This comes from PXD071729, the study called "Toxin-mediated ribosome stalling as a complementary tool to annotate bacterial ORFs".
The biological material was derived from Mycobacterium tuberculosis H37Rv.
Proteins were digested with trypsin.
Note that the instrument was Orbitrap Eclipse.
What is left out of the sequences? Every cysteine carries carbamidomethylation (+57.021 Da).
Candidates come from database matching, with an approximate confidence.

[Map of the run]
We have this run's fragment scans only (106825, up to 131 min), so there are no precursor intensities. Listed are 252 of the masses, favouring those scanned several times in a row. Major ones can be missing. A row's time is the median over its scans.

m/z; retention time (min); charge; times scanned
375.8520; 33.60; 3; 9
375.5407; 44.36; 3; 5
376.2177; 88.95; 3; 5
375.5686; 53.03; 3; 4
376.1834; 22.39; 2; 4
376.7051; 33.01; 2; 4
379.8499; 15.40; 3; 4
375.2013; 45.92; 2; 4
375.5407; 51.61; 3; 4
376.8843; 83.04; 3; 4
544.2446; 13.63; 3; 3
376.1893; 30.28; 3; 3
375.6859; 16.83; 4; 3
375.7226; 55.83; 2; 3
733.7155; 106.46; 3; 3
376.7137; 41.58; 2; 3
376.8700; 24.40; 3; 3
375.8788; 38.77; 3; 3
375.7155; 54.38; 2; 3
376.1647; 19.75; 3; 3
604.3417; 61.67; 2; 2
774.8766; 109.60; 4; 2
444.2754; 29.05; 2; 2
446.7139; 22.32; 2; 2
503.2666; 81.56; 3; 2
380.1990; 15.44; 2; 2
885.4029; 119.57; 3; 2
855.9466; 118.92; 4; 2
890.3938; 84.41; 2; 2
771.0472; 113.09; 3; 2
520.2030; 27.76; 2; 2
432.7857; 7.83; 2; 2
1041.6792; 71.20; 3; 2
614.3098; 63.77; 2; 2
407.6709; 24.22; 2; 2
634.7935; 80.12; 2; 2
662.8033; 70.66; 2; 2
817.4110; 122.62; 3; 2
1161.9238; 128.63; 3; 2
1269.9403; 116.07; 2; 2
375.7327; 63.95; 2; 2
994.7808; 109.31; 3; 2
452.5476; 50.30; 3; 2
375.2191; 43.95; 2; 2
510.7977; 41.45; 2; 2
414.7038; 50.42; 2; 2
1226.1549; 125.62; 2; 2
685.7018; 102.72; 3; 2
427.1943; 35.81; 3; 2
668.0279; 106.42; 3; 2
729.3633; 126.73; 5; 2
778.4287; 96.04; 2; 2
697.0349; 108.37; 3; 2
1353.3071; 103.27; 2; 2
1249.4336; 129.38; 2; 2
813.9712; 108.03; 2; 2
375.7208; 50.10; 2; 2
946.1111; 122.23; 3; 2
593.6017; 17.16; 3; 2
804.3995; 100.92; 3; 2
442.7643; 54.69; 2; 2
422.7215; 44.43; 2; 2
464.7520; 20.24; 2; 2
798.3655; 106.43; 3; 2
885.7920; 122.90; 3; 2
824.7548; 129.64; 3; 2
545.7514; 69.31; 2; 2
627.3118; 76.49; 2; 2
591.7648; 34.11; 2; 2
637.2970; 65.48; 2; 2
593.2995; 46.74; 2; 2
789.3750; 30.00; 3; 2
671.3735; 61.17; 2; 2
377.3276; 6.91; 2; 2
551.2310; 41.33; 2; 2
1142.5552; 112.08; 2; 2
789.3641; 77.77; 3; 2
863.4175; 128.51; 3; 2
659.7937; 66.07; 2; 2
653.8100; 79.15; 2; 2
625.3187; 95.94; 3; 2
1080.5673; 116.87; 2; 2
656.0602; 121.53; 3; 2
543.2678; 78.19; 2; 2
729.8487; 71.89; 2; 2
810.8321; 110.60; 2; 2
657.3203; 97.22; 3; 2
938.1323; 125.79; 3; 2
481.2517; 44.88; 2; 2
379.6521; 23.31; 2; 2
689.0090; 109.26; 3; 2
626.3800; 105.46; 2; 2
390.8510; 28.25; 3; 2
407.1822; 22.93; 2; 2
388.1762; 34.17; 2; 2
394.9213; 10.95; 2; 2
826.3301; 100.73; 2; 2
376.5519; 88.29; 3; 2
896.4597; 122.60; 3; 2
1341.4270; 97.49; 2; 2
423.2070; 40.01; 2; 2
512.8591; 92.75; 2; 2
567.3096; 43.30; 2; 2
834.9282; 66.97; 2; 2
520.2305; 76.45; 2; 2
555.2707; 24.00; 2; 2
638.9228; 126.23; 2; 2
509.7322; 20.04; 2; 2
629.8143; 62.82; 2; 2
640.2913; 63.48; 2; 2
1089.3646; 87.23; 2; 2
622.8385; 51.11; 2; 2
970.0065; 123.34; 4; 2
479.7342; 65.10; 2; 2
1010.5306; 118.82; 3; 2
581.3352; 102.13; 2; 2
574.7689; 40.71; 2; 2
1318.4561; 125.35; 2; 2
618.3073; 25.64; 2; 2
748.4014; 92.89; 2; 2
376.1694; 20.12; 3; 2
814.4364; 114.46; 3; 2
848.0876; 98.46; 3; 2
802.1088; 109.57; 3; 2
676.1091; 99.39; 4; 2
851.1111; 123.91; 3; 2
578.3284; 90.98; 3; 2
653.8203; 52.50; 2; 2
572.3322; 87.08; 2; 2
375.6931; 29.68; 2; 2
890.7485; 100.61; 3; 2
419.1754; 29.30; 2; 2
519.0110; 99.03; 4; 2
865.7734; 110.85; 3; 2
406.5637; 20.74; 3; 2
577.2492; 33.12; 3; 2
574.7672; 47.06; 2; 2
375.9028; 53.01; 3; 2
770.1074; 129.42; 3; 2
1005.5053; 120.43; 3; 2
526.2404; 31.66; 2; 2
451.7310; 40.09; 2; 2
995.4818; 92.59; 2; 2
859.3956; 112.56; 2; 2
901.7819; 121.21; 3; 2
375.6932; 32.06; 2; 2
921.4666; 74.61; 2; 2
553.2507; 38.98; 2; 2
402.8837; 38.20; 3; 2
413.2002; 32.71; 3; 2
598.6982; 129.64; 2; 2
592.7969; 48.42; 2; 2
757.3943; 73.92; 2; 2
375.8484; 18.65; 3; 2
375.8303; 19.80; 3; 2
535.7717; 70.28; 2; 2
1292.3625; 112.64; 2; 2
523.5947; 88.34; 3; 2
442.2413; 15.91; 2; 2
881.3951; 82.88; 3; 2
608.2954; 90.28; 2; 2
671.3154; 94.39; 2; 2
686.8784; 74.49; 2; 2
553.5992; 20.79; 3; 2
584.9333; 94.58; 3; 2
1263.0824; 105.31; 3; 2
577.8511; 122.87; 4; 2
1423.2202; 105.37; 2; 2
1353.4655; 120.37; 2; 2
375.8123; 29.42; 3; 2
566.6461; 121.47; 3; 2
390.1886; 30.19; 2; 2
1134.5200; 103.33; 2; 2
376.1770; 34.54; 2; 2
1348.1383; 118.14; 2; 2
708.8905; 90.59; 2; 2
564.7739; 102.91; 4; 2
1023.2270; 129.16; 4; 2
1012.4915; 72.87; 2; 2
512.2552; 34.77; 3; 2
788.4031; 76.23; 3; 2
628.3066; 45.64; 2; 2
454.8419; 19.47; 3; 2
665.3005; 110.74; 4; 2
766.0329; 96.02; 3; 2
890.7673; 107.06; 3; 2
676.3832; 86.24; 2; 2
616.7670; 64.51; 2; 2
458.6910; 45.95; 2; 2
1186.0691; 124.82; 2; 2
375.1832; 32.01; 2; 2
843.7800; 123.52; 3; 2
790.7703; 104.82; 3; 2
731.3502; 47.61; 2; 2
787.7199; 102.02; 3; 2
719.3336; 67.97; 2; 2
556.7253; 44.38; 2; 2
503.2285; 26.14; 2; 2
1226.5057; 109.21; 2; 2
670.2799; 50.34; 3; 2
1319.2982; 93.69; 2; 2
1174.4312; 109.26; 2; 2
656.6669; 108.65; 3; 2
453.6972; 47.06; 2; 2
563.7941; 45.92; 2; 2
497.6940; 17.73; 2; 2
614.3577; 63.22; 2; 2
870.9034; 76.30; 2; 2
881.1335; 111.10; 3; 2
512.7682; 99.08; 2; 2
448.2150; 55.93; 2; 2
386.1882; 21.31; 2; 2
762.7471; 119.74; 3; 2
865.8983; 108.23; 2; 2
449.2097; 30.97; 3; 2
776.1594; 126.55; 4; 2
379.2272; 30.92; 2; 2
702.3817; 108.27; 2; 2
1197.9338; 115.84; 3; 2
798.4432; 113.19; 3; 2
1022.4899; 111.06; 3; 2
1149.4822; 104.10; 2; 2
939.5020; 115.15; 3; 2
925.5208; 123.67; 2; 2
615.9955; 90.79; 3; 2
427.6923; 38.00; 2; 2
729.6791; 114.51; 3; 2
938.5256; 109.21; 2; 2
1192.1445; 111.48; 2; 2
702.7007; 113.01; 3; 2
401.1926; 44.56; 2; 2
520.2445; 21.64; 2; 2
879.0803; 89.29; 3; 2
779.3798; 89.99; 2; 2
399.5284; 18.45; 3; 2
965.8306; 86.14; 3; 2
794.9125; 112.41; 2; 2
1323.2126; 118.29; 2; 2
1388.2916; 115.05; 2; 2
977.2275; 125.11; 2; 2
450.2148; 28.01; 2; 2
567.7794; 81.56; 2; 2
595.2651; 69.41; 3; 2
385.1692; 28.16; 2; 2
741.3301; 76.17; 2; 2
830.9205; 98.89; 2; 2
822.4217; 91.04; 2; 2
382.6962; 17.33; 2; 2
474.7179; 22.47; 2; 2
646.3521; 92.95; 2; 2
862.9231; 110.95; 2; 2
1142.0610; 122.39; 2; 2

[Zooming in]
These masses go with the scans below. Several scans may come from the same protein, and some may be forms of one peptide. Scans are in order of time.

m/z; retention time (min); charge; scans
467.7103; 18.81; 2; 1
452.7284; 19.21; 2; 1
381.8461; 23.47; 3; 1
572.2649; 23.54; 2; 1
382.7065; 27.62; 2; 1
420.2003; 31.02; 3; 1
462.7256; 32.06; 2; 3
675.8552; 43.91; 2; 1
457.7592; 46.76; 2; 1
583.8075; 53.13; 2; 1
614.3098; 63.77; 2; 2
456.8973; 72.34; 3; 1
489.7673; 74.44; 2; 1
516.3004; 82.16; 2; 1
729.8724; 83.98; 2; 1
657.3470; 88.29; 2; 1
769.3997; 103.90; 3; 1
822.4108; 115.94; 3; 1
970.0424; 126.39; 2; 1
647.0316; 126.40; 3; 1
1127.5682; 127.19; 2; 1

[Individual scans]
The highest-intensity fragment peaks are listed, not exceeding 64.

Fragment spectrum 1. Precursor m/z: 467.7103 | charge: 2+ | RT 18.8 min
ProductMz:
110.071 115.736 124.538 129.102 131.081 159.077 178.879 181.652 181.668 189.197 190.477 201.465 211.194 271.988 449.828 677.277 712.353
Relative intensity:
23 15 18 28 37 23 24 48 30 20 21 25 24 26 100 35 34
What it could be:
#1 SAVDHMM[Oxidation]K 0.50
#2 SAVDHM[Oxidation]MK 0.40
Assigned peaks, taking the likeliest candidate: 131.081 a(2), 677.277 y(5), 129.102 y(1)-H2O, 110.071 H immonium, 159.077 b(2)

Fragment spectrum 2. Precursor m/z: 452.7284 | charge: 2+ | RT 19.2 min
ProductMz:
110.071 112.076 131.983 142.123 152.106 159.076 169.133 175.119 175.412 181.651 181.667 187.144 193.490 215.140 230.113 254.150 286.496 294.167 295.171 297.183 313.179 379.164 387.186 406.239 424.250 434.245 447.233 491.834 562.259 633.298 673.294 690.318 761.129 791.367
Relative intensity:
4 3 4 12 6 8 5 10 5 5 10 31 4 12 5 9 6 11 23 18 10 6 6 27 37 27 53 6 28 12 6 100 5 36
What it could be:
#1 LTGADSGAGR 0.99
Assigned peaks: 690.318 y(8), 447.233 y(5), 791.367 y(9), 187.144 a(2), 562.259 y(6), 633.298 y(7), 215.140 b(2), 175.119 y(1), 254.150 b(3)-H2O, 159.076 internal TG, 673.294 y(8)-NH3, 387.186 y(9)-H2O^2, 230.113 internal TGA

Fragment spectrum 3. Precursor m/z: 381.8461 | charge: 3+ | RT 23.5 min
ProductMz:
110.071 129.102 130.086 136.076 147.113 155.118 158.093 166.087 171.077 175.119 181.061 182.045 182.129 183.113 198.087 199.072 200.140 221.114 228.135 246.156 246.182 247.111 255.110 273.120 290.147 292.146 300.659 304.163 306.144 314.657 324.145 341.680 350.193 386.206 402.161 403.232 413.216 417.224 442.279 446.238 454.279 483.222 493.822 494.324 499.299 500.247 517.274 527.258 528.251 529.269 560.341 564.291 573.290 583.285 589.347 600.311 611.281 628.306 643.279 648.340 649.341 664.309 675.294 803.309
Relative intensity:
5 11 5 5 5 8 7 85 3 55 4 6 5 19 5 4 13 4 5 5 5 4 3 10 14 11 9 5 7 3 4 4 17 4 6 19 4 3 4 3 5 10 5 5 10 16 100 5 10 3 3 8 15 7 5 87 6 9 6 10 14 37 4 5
What it could be:
#1 QVLCDSHER 0.99
Assigned peaks: 175.119 y(1), 200.140 a(2), 528.251 y(4), 158.093 y(1)-NH3, 402.161 y(6)^2, 643.279 y(5), 110.071 H immonium, 228.135 b(2), 803.309 y(6), 304.163 y(2), 221.114 y(3)^2

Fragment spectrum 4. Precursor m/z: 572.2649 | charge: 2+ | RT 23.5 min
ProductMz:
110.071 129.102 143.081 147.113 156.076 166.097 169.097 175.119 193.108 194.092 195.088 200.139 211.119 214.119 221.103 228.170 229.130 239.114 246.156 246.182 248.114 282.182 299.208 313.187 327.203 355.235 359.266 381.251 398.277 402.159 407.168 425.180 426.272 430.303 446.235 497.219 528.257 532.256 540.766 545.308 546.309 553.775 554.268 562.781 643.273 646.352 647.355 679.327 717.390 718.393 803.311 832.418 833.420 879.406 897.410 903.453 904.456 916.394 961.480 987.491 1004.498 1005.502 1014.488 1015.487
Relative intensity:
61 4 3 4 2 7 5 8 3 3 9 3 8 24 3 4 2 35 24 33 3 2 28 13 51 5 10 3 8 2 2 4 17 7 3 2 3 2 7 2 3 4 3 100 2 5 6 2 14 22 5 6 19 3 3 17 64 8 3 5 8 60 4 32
The same neutral mass as scan 3, in a different charge state and at about the same time. The peaks in common include that scan's y(1), y(4), y(5), y(6) and y(6)^2.
What it could be:
#1 QVLCDSHER 0.90
Assigned peaks: 110.071 H immonium, 916.394 y(7), 175.119 y(1), 803.311 y(6), 528.257 y(4), 200.139 a(2), 402.159 y(6)^2, 643.273 y(5)
Probably co-isolated: HTADATVAEAR (2+), giving 239.114 b(2), 246.156 y(2), 425.180 b(4), 446.235 y(4), 545.308 y(5), 646.352 y(6), 717.390 y(7), 832.418 y(8), 903.453 y(9), 1004.498 y(10)

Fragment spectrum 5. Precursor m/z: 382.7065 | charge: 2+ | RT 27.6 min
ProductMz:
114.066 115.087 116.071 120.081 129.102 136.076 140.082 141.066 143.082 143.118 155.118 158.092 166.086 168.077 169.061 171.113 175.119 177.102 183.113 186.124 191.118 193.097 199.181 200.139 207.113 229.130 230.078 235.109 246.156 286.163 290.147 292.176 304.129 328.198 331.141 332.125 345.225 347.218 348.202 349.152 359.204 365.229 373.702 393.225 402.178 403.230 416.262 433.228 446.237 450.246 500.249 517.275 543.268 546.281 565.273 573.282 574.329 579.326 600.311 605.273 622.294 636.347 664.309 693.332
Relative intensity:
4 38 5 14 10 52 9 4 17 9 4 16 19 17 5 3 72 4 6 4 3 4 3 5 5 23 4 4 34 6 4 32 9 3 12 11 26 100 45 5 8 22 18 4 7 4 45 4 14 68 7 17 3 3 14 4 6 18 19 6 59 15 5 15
What it could be:
#1 QGYAVAR 0.99
Assigned peaks: 175.119 y(1), 136.076 Y immonium, 416.262 y(4), 246.156 y(2), 345.225 y(3), 229.130 y(2)-NH3, 373.702 precursor-H2O^2, 579.326 y(5), 168.077 b(2)-H2O, 158.092 a(2), 636.347 y(6), 331.141 b(3)-H2O, 332.125 b(3)-NH3, 402.178 b(4)-H2O, 349.152 b(3), 169.061 b(2)-NH3, 328.198 y(3)-NH3
Probably co-isolated: AAGDGFAR (2+), giving 143.082 b(2), 393.225 y(3), 450.246 y(4), 565.273 y(5), 622.294 y(6), 693.332 y(7)

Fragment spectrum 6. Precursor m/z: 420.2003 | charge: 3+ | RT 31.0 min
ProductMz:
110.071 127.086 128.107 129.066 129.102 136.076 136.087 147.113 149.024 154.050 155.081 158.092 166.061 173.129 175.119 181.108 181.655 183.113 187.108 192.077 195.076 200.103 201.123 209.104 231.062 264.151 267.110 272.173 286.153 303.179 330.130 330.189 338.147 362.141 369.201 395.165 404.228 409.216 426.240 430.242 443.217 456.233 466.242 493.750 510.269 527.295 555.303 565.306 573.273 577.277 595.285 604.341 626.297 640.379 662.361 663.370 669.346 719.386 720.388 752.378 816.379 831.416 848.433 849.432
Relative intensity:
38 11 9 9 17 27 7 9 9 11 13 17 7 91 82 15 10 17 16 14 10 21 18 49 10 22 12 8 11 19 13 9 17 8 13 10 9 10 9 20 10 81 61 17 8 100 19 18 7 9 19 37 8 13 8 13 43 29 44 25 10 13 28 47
What it could be:
#1 IDDVM[Oxidation]NVSGHR 0.99
Assigned peaks: 175.119 y(1), 456.233 y(4), 669.346 y(6), 110.071 H immonium, 752.378 y(7)-CH4SO, 555.303 y(5), 201.123 a(2), 158.092 y(1)-NH3, 330.130 internal DDV, 369.201 y(3), 443.217 b(4), 816.379 y(7), 362.141 internal DVM[Oxidation]

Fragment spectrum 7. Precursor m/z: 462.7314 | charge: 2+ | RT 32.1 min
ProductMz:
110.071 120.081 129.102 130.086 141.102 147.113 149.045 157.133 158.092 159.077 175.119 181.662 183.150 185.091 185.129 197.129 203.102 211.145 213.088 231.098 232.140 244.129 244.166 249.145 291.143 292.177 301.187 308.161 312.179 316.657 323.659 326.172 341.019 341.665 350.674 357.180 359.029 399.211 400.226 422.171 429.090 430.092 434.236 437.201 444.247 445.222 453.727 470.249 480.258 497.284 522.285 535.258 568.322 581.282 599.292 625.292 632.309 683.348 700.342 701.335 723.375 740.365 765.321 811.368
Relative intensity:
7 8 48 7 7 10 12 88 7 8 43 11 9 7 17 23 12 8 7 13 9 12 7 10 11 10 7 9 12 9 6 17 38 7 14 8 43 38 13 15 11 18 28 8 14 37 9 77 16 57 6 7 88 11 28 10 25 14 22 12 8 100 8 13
What it could be:
#1 [Gln->pyro-Glu]-QLTEASHR 0.99
Assigned peaks: 470.249 y(4), 175.119 y(1), 399.211 y(3), 599.292 y(5), 197.129 a(2), 700.342 y(6), 326.172 b(3), 350.674 y(6)^2, 312.179 y(2), 291.143 y(5)-H2O^2, 581.282 y(5)-H2O, 453.727 precursor-H2O^2, 308.161 b(3)-H2O, 437.201 b(4)-H2O, 110.071 H immonium, 341.665 y(6)-H2O^2, 158.092 y(1)-NH3
Probably co-isolated: ALGDAPPQR (2+), giving 185.129 b(2), 357.180 b(4), 497.284 y(4), 568.322 y(5), 683.348 y(6)

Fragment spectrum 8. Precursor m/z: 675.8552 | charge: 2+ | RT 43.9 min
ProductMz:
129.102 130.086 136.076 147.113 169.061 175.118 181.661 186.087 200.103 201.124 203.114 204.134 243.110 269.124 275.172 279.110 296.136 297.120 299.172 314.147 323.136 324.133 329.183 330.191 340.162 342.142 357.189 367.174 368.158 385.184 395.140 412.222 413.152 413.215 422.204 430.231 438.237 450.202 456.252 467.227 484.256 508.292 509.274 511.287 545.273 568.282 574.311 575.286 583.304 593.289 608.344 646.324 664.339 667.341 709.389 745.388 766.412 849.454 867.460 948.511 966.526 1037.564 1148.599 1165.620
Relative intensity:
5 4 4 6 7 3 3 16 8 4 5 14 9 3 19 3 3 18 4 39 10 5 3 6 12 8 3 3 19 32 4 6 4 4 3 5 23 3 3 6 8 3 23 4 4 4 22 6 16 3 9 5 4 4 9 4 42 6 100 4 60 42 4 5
What it could be:
#1 ANQAVTGTVAYAGK 0.99
Assigned peaks: 867.460 y(9), 966.526 y(10), 766.412 y(8), 1037.564 y(11), 314.147 b(3), 385.184 b(4), 438.237 y(4), 509.274 y(5), 574.311 y(12)-H2O^2, 275.172 y(3), 368.158 b(4)-NH3, 297.120 b(3)-NH3, 186.087 b(2), 204.134 y(2), 608.344 y(6), 243.110 internal NQ, 709.389 y(7), 484.256 b(5), 200.103 internal QA, 169.061 b(2)-NH3, 849.454 y(9)-H2O, 147.113 y(1), 467.227 b(5)-NH3, 1165.620 y(12), 129.102 y(1)-H2O, 201.124 internal VT, 1148.599 y(12)-NH3, 299.172 internal QAV, 136.076 Y immonium, 667.341 precursor-NH3^2, 948.511 y(10)-H2O, 413.215 internal NQAV, 130.086 y(1)-NH3, 329.183 internal AVTG, 296.136 b(3)-H2O, 367.174 b(4)-H2O, 357.189 a(4)

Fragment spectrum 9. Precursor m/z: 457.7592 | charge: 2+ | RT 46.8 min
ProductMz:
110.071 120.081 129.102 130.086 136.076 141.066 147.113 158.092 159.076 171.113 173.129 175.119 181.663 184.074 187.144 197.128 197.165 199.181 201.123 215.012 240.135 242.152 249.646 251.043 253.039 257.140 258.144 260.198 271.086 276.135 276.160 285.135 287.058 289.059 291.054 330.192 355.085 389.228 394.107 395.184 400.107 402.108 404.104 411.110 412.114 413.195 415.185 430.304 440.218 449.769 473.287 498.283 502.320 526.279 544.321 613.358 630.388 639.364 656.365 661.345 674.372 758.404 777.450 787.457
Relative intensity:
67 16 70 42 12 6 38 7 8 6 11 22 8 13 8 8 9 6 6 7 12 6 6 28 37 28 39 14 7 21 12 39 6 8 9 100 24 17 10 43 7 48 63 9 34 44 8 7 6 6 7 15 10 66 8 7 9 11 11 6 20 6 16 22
What it could be:
#1 HFQIIEK 0.99
Assigned peaks: 129.102 y(1)-H2O, 110.071 H immonium, 526.279 b(4), 413.195 b(3), 395.184 b(3)-H2O, 130.086 y(1)-NH3, 258.144 y(2)-H2O, 285.135 b(2), 147.113 y(1), 257.140 a(2), 389.228 y(6)^2, 777.450 y(6), 120.081 F immonium, 498.283 a(4), 276.160 y(2), 639.364 b(5), 502.320 y(4), 630.388 y(5), 613.358 y(5)-NH3

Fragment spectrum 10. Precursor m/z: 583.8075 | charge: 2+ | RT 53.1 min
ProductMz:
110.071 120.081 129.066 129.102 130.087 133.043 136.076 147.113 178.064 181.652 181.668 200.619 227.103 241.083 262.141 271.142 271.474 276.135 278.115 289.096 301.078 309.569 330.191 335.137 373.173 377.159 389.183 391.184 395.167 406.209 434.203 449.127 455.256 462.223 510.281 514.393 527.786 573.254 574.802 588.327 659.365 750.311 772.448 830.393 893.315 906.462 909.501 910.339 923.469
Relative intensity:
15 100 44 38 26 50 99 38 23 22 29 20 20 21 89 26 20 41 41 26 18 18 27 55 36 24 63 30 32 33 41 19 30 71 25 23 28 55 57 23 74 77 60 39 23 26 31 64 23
What it could be:
#1 EQHLAQVWR 0.98
Assigned peaks: 659.365 y(5), 772.448 y(6), 574.802 precursor-H2O^2, 395.167 b(3), 909.501 y(7), 455.256 y(7)^2, 377.159 b(3)-H2O, 588.327 y(4), 241.083 b(2)-NH3, 110.071 H immonium
Probably co-isolated: YNGVFQECCQAEDK (3+), giving 147.113 y(1), 262.141 y(2), 278.115 b(2), 335.137 b(3), 391.184 y(3), 434.203 b(4), 462.223 y(4), 750.311 y(6), 910.339 y(7)

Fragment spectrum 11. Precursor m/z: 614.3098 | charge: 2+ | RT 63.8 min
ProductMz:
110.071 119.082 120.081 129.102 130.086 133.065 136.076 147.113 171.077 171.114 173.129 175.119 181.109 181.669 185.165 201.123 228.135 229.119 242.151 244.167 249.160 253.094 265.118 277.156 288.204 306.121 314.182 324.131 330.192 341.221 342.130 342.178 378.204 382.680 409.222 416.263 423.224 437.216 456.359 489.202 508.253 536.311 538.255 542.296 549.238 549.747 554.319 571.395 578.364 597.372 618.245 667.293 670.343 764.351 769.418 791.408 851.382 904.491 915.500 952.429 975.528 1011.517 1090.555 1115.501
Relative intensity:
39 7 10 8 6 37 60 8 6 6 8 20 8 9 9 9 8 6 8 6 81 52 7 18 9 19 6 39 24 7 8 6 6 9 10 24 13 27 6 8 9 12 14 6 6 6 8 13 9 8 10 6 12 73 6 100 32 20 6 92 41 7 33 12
What it could be:
#1 HDALPYDLAGR 0.99
Assigned peaks: 791.408 y(7), 136.076 Y immonium, 253.094 b(2), 975.528 y(9), 110.071 H immonium, 324.131 b(3), 1090.555 y(10), 437.216 b(4), 416.263 y(4), 175.119 y(1), 904.491 y(8), 306.121 b(3)-H2O, 409.222 a(4), 242.151 internal LAG
Probably co-isolated: LYTSPEDFEK (2+), giving 147.113 y(1), 277.156 b(2), 378.204 b(3), 423.224 y(3), 538.255 y(4), 667.293 y(5), 764.351 y(6), 851.382 y(7), 952.429 y(8)

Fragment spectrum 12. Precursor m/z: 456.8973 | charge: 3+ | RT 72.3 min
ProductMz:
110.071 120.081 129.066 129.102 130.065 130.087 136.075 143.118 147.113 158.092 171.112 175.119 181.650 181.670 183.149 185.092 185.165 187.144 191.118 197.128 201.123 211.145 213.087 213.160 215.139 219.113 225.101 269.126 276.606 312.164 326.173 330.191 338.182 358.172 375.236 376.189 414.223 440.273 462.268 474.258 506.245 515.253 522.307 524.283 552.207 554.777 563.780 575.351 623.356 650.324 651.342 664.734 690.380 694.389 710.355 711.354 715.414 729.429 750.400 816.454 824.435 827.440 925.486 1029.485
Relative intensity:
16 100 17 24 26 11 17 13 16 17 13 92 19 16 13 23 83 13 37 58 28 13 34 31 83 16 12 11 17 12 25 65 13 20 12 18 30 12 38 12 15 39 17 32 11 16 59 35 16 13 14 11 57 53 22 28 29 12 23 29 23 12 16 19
What it could be:
#1 EIPDSHDLSSLR 0.99
Assigned peaks: 175.119 y(1), 215.139 a(2), 563.780 y(10)^2, 690.380 y(6), 515.253 y(9)^2, 462.268 y(4), 575.351 y(5), 414.223 y(7)^2, 326.173 internal IPD, 376.189 y(10)^3, 158.092 y(1)-NH3, 110.071 H immonium, 554.777 y(10)-H2O^2, 506.245 y(9)-H2O^2, 375.236 y(3), 827.440 y(7), 552.207 internal PDSHD

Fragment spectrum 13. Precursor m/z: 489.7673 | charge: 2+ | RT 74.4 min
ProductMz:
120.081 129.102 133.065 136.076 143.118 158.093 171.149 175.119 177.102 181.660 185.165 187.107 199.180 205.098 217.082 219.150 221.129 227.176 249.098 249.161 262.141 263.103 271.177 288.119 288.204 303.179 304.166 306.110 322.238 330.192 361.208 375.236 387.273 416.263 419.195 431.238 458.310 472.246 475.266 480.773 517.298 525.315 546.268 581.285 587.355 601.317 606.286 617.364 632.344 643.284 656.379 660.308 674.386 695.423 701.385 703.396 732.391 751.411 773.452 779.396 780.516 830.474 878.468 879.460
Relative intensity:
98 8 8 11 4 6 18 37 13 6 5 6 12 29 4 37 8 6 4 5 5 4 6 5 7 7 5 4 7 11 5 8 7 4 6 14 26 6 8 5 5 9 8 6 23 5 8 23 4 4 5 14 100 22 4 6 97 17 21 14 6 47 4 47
What it could be:
#1 VFDELSIR 0.99
Assigned peaks: 120.081 F immonium, 732.391 y(6), 879.460 y(7), 219.150 a(2), 175.119 y(1), 617.364 y(5), 375.236 y(3), 288.204 y(2), 158.093 y(1)-NH3, 271.177 y(2)-NH3
Probably co-isolated: FGVSEAVLR (2+), giving 205.098 b(2), 304.166 b(3), 387.273 y(3), 458.310 y(4), 587.355 y(5), 674.386 y(6), 773.452 y(7), 830.474 y(8)

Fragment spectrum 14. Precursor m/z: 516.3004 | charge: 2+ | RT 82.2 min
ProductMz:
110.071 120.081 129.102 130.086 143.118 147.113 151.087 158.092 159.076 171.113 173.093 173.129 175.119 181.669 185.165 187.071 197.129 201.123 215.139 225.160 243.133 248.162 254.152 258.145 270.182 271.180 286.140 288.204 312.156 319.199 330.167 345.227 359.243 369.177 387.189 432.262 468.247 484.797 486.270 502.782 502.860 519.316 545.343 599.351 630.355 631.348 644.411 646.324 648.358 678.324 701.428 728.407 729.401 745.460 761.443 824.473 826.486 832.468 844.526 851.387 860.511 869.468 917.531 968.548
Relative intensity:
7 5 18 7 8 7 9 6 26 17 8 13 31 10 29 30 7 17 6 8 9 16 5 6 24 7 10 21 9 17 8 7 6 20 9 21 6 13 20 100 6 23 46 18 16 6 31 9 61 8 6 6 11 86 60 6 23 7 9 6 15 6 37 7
What it could be: no reliable match
Part of the spectrum fits: DAVTVLSGIR (2+), giving 175.119 y(1), 187.071 b(2), 286.140 b(3), 288.204 y(2), 345.227 y(3), 387.189 b(4), 545.343 y(5), 644.411 y(6), 745.460 y(7), 844.526 y(8)

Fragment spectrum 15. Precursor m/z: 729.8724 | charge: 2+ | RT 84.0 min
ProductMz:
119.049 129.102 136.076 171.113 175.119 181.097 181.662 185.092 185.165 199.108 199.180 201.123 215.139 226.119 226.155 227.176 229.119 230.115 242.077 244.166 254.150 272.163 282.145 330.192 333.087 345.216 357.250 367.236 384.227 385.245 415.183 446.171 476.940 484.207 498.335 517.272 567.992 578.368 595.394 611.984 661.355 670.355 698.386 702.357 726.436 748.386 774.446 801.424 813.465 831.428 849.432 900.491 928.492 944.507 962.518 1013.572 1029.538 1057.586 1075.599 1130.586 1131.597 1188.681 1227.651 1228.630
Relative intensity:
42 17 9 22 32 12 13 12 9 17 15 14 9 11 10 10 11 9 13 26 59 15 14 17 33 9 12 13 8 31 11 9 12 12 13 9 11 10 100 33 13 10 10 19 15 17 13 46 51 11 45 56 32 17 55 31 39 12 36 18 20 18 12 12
What it could be:
#1 GCDLLVVNAVGEGR 0.99
Assigned peaks: 900.491 y(9), 801.424 y(8), 333.087 b(3), 175.119 y(1), 1013.572 y(10), 702.357 y(7), 446.171 b(4), 517.272 y(5)
Probably co-isolated: ASIIILTSGTTGTPK (2+), giving 244.166 y(2), 272.163 b(3), 345.216 y(3), 385.245 b(4), 661.355 y(7), 748.386 y(8), 849.432 y(9), 962.518 y(10), 1075.599 y(11), 1188.681 y(12)

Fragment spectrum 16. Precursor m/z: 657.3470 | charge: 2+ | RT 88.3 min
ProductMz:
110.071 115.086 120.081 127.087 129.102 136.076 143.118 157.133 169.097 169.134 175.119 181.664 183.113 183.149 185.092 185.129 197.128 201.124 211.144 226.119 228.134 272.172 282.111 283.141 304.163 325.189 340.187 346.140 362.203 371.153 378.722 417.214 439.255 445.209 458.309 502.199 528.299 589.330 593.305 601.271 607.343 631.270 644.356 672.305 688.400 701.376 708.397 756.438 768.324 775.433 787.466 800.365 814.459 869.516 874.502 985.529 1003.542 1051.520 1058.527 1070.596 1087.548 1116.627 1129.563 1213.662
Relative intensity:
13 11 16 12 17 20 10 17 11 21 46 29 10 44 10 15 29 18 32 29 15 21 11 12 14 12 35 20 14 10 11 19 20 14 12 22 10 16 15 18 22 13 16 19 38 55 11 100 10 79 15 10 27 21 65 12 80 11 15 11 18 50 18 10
What it could be:
#1 LAADELGPSWVR 0.90
Assigned peaks: 701.376 y(6), 175.119 y(1), 814.459 y(7), 1129.563 y(10), 157.133 a(2), 644.356 y(5), 1058.527 y(9), 185.129 b(2)
Probably co-isolated: VPLEVSTEALVR (2+), giving 197.128 b(2), 439.255 b(4), 458.309 y(4), 688.400 y(6), 775.433 y(7), 874.502 y(8), 1003.542 y(9), 1116.627 y(10)

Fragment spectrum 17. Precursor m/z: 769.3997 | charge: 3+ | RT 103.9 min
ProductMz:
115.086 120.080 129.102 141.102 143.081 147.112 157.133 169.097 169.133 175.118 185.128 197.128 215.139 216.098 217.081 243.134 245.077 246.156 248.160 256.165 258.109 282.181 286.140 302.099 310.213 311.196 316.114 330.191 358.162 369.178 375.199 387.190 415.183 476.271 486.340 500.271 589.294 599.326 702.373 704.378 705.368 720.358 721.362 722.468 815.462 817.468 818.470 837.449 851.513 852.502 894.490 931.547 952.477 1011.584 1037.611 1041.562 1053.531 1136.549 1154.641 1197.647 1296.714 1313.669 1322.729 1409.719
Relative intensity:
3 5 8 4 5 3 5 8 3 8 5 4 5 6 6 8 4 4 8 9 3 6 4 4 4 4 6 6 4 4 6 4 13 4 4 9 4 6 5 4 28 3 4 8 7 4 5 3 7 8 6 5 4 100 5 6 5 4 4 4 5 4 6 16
What it could be:
#1 AAADEALAAIPDCSVEHVLVVR 0.90
Assigned peaks: 705.368 y(12)^2, 1409.719 y(12), 256.165 internal ALA, 175.118 y(1), 722.468 y(6), 851.513 y(7), 282.181 internal AIP, 316.114 internal ADE, 599.326 y(10)^2, 1037.611 y(9), 143.081 b(2), 486.340 y(4), 1197.647 y(10), 115.086 a(2), 258.109 internal AAD

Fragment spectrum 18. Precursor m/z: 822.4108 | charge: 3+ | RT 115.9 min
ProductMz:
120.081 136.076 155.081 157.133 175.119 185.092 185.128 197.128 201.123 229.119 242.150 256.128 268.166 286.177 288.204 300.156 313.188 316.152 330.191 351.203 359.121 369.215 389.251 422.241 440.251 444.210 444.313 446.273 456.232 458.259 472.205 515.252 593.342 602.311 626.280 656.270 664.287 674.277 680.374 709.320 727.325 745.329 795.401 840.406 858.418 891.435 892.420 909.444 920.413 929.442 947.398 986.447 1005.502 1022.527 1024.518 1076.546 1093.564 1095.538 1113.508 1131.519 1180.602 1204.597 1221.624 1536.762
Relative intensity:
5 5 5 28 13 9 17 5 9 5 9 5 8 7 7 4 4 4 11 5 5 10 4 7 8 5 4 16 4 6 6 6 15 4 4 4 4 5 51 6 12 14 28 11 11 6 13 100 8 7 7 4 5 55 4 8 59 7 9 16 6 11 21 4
What it could be:
#1 ALTTAGDDLASDLQAINDSFGTLR 0.99
Assigned peaks: 909.444 y(8), 1093.564 y(10), 1022.527 y(9), 680.374 y(6), 795.401 y(7), 157.133 a(2), 1221.624 y(11), 185.128 b(2), 1131.519 b(12), 446.273 y(4), 593.342 y(5), 745.329 b(8), 892.420 y(8)-NH3, 175.119 y(1), 727.325 b(8)-H2O, 840.406 b(9)-H2O, 1204.597 y(11)-NH3, 858.418 b(9), 369.215 b(4)-H2O, 242.150 internal LQ, 1113.508 b(12)-H2O, 201.123 internal DL-CO, 1076.546 y(10)-NH3, 440.251 b(5)-H2O, 268.166 b(3)-H2O, 288.204 y(2), 286.177 b(3), 458.259 b(5), 891.435 y(8)-H2O, 120.081 F immonium, 444.210 internal SDLQ, 229.119 internal DL, 1005.502 y(9)-NH3, 359.121 internal AGDD, 316.152 internal SDL, 389.251 y(3), 313.188 internal LQA, 300.156 internal DLA, 1536.762 y(14), 602.311 y(11)-H2O^2

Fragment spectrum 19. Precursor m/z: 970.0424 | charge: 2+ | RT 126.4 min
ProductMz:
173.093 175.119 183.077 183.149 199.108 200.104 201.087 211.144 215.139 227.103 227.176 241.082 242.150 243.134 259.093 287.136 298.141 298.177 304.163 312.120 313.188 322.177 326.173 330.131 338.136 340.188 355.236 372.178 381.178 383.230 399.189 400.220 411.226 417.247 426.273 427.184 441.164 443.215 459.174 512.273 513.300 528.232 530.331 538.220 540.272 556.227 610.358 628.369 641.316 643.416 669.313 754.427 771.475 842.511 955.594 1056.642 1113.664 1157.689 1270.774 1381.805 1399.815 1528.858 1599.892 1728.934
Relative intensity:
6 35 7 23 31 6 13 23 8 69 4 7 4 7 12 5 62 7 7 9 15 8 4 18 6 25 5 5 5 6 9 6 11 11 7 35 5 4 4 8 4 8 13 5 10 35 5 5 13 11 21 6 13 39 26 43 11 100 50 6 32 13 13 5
What it could be:
#1 LPEAEEITTLAQLLLER 0.99
Assigned peaks: 1157.689 y(10), 227.103 internal PE, 298.141 internal PEA, 1270.774 y(11), 1056.642 y(9), 842.511 y(7), 427.184 internal PEAE, 556.227 internal PEAEE, 175.119 y(1), 1399.815 y(12), 199.108 internal PE-CO, 955.594 y(8), 340.188 b(3), 183.149 a(2), 211.144 b(2), 669.313 b(6), 330.131 internal EAE, 313.188 internal LAQ, 201.087 internal EA, 771.475 y(6), 530.331 y(4), 641.316 a(6), 1599.892 y(14), 1528.858 y(13), 259.093 internal EE, 643.416 y(5), 417.247 y(3), 411.226 b(4), 540.272 b(5), 312.120 internal EAE-H2O, 215.139 internal IT, 512.273 a(5), 322.177 b(3)-H2O, 304.163 y(2), 241.082 internal EE-H2O, 426.273 internal LAQL, 183.077 internal EA-H2O, 243.134 internal EI, 383.230 a(4), 200.104 internal AQ, 1381.805 y(12)-H2O, 173.093 internal EA-CO, 400.220 y(3)-NH3, 1728.934 y(15), 372.178 internal EEI, 355.236 internal QLL, 287.136 y(2)-NH3, 227.176 internal LL, 513.300 y(4)-NH3, 443.215 internal AEEI, 459.174 internal EAEE, 242.150 internal QL

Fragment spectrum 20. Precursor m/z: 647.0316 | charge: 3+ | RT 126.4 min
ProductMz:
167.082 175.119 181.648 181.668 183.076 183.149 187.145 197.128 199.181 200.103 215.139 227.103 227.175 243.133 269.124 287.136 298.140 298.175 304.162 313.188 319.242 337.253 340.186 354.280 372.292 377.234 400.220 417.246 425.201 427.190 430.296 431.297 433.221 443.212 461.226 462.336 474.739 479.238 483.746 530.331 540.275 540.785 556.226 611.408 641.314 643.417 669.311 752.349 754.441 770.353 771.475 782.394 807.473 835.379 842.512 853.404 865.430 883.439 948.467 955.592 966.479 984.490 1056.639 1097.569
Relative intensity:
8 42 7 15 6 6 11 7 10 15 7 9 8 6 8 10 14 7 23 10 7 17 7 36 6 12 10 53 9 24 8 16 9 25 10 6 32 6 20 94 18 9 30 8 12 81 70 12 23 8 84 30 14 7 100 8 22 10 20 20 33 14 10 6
The same neutral mass as scan 19, at another charge and at about the same time. Recurring here: that scan's y(2), y(3), y(4), y(5), y(6), y(7), y(8) and y(9).
What it could be:
#1 LPEAEEITTLAQLLLER 0.99
Assigned peaks: 842.512 y(7), 530.331 y(4), 771.475 y(6), 643.417 y(5), 669.311 b(6), 417.246 y(3), 175.119 y(1), 966.479 b(9)-H2O, 782.394 b(7), 556.226 internal PEAEE, 443.212 internal AEEI, 304.162 y(2), 754.441 y(6)-NH3, 865.430 b(8)-H2O, 955.592 y(8), 540.275 b(5), 200.103 internal AQ, 298.140 internal PEA, 984.490 b(9), 641.314 a(6), 377.234 y(6)-H2O^2, 187.145 internal IT-CO, 313.188 internal LAQ, 1056.639 y(9), 883.439 b(8), 400.220 y(3)-NH3, 199.181 internal LL-CO, 287.136 y(2)-NH3, 227.103 internal PE, 227.175 internal LL, 197.128 internal IT-H2O, 215.139 internal IT, 340.186 b(3), 183.149 a(2), 243.133 internal EI, 1097.569 b(10)

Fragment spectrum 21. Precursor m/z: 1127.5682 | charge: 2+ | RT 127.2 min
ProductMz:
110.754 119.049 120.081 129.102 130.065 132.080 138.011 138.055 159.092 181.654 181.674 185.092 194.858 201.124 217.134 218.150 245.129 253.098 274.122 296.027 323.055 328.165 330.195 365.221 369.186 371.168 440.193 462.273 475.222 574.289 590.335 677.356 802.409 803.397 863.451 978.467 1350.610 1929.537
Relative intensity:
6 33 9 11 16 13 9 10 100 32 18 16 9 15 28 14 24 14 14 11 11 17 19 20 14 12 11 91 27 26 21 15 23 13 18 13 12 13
What it could be:
#1 LSWTTPFTEVLDWSGAPFAK via the M+1 peak 0.90
Assigned peaks: 159.092 W immonium, 462.273 y(4), 217.134 internal PF-CO, 475.222 internal PFTE, 574.289 internal PFTEV, 245.129 internal PF, 590.335 y(6), 365.221 y(3), 863.451 y(8), 201.124 b(2), 677.356 y(7), 218.150 y(2), 369.186 b(3)-H2O, 978.467 y(9), 129.102 y(1)-H2O, 120.081 F immonium

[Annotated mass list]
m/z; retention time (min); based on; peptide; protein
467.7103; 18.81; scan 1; SAVDHMM[Oxidation]K (site uncertain); Glucose 1-dehydrogenase (A0ABD4Q838)
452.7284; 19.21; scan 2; LTGADSGAGR; coaBC
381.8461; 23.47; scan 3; QVLCDSHER; lprO
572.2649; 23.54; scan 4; QVLCDSHER; lprO
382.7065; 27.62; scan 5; QGYAVAR; coaBC
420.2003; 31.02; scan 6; IDDVM[Oxidation]NVSGHR; acsA
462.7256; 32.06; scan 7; [Gln->pyro-Glu]-QLTEASHR; coaBC
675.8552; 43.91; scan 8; ANQAVTGTVAYAGK; lprO
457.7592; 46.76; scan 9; HFQIIEK; acsA
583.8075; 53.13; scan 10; EQHLAQVWR; vapB10
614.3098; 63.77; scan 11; HDALPYDLAGR; coaBC
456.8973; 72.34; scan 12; EIPDSHDLSSLR; acsA
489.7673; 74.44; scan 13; VFDELSIR; Rv1507c
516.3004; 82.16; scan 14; no label; -
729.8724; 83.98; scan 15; GCDLLVVNAVGEGR; coaBC
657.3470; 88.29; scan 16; LAADELGPSWVR; Glucose 1-dehydrogenase (A0ABD4Q838)
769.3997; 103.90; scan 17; AAADEALAAIPDCSVEHVLVVR; acsA
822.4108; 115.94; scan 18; ALTTAGDDLASDLQAINDSFGTLR; vapB10
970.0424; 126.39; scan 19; LPEAEEITTLAQLLLER; coaBC
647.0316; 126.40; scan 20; LPEAEEITTLAQLLLER; coaBC
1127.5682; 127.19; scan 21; LSWTTPFTEVLDWSGAPFAK via the M+1 peak; acsA

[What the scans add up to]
- Scans 1 and 16: 2 peptides of Glucose 1-dehydrogenase (J8J21_17585, A0ABD4Q838). These scans cover residues 163-182 of its 276 residues.
- Scans 2, 5, 7, 11, 15, 19 and 20: 6 peptides of Coenzyme A biosynthesis bifunctional protein CoaBC (coaBC, P9WNZ1). These scans cover residues 30-37, 157-194, 221-227 and 359-372 of its 418 residues.
- Scans 3, 4 and 8: 2 peptides of Possible lipoprotein LprO (lprO, O07423). These scans cover residues 189-202 and 352-360 of its 369 residues.
- Scans 6, 9, 12, 17 and 21: 5 peptides of Acetyl-coenzyme A synthetase (acsA, P9WQD1). These scans cover residues 47-66, 199-220, 342-348, 370-381 and 524-534 of its 651 residues.
- Scans 10 and 18: 2 peptides of Putative antitoxin VapB10 (vapB10, P9WLZ1). These scans cover residues 38-61 and 74-82 of its 85 residues.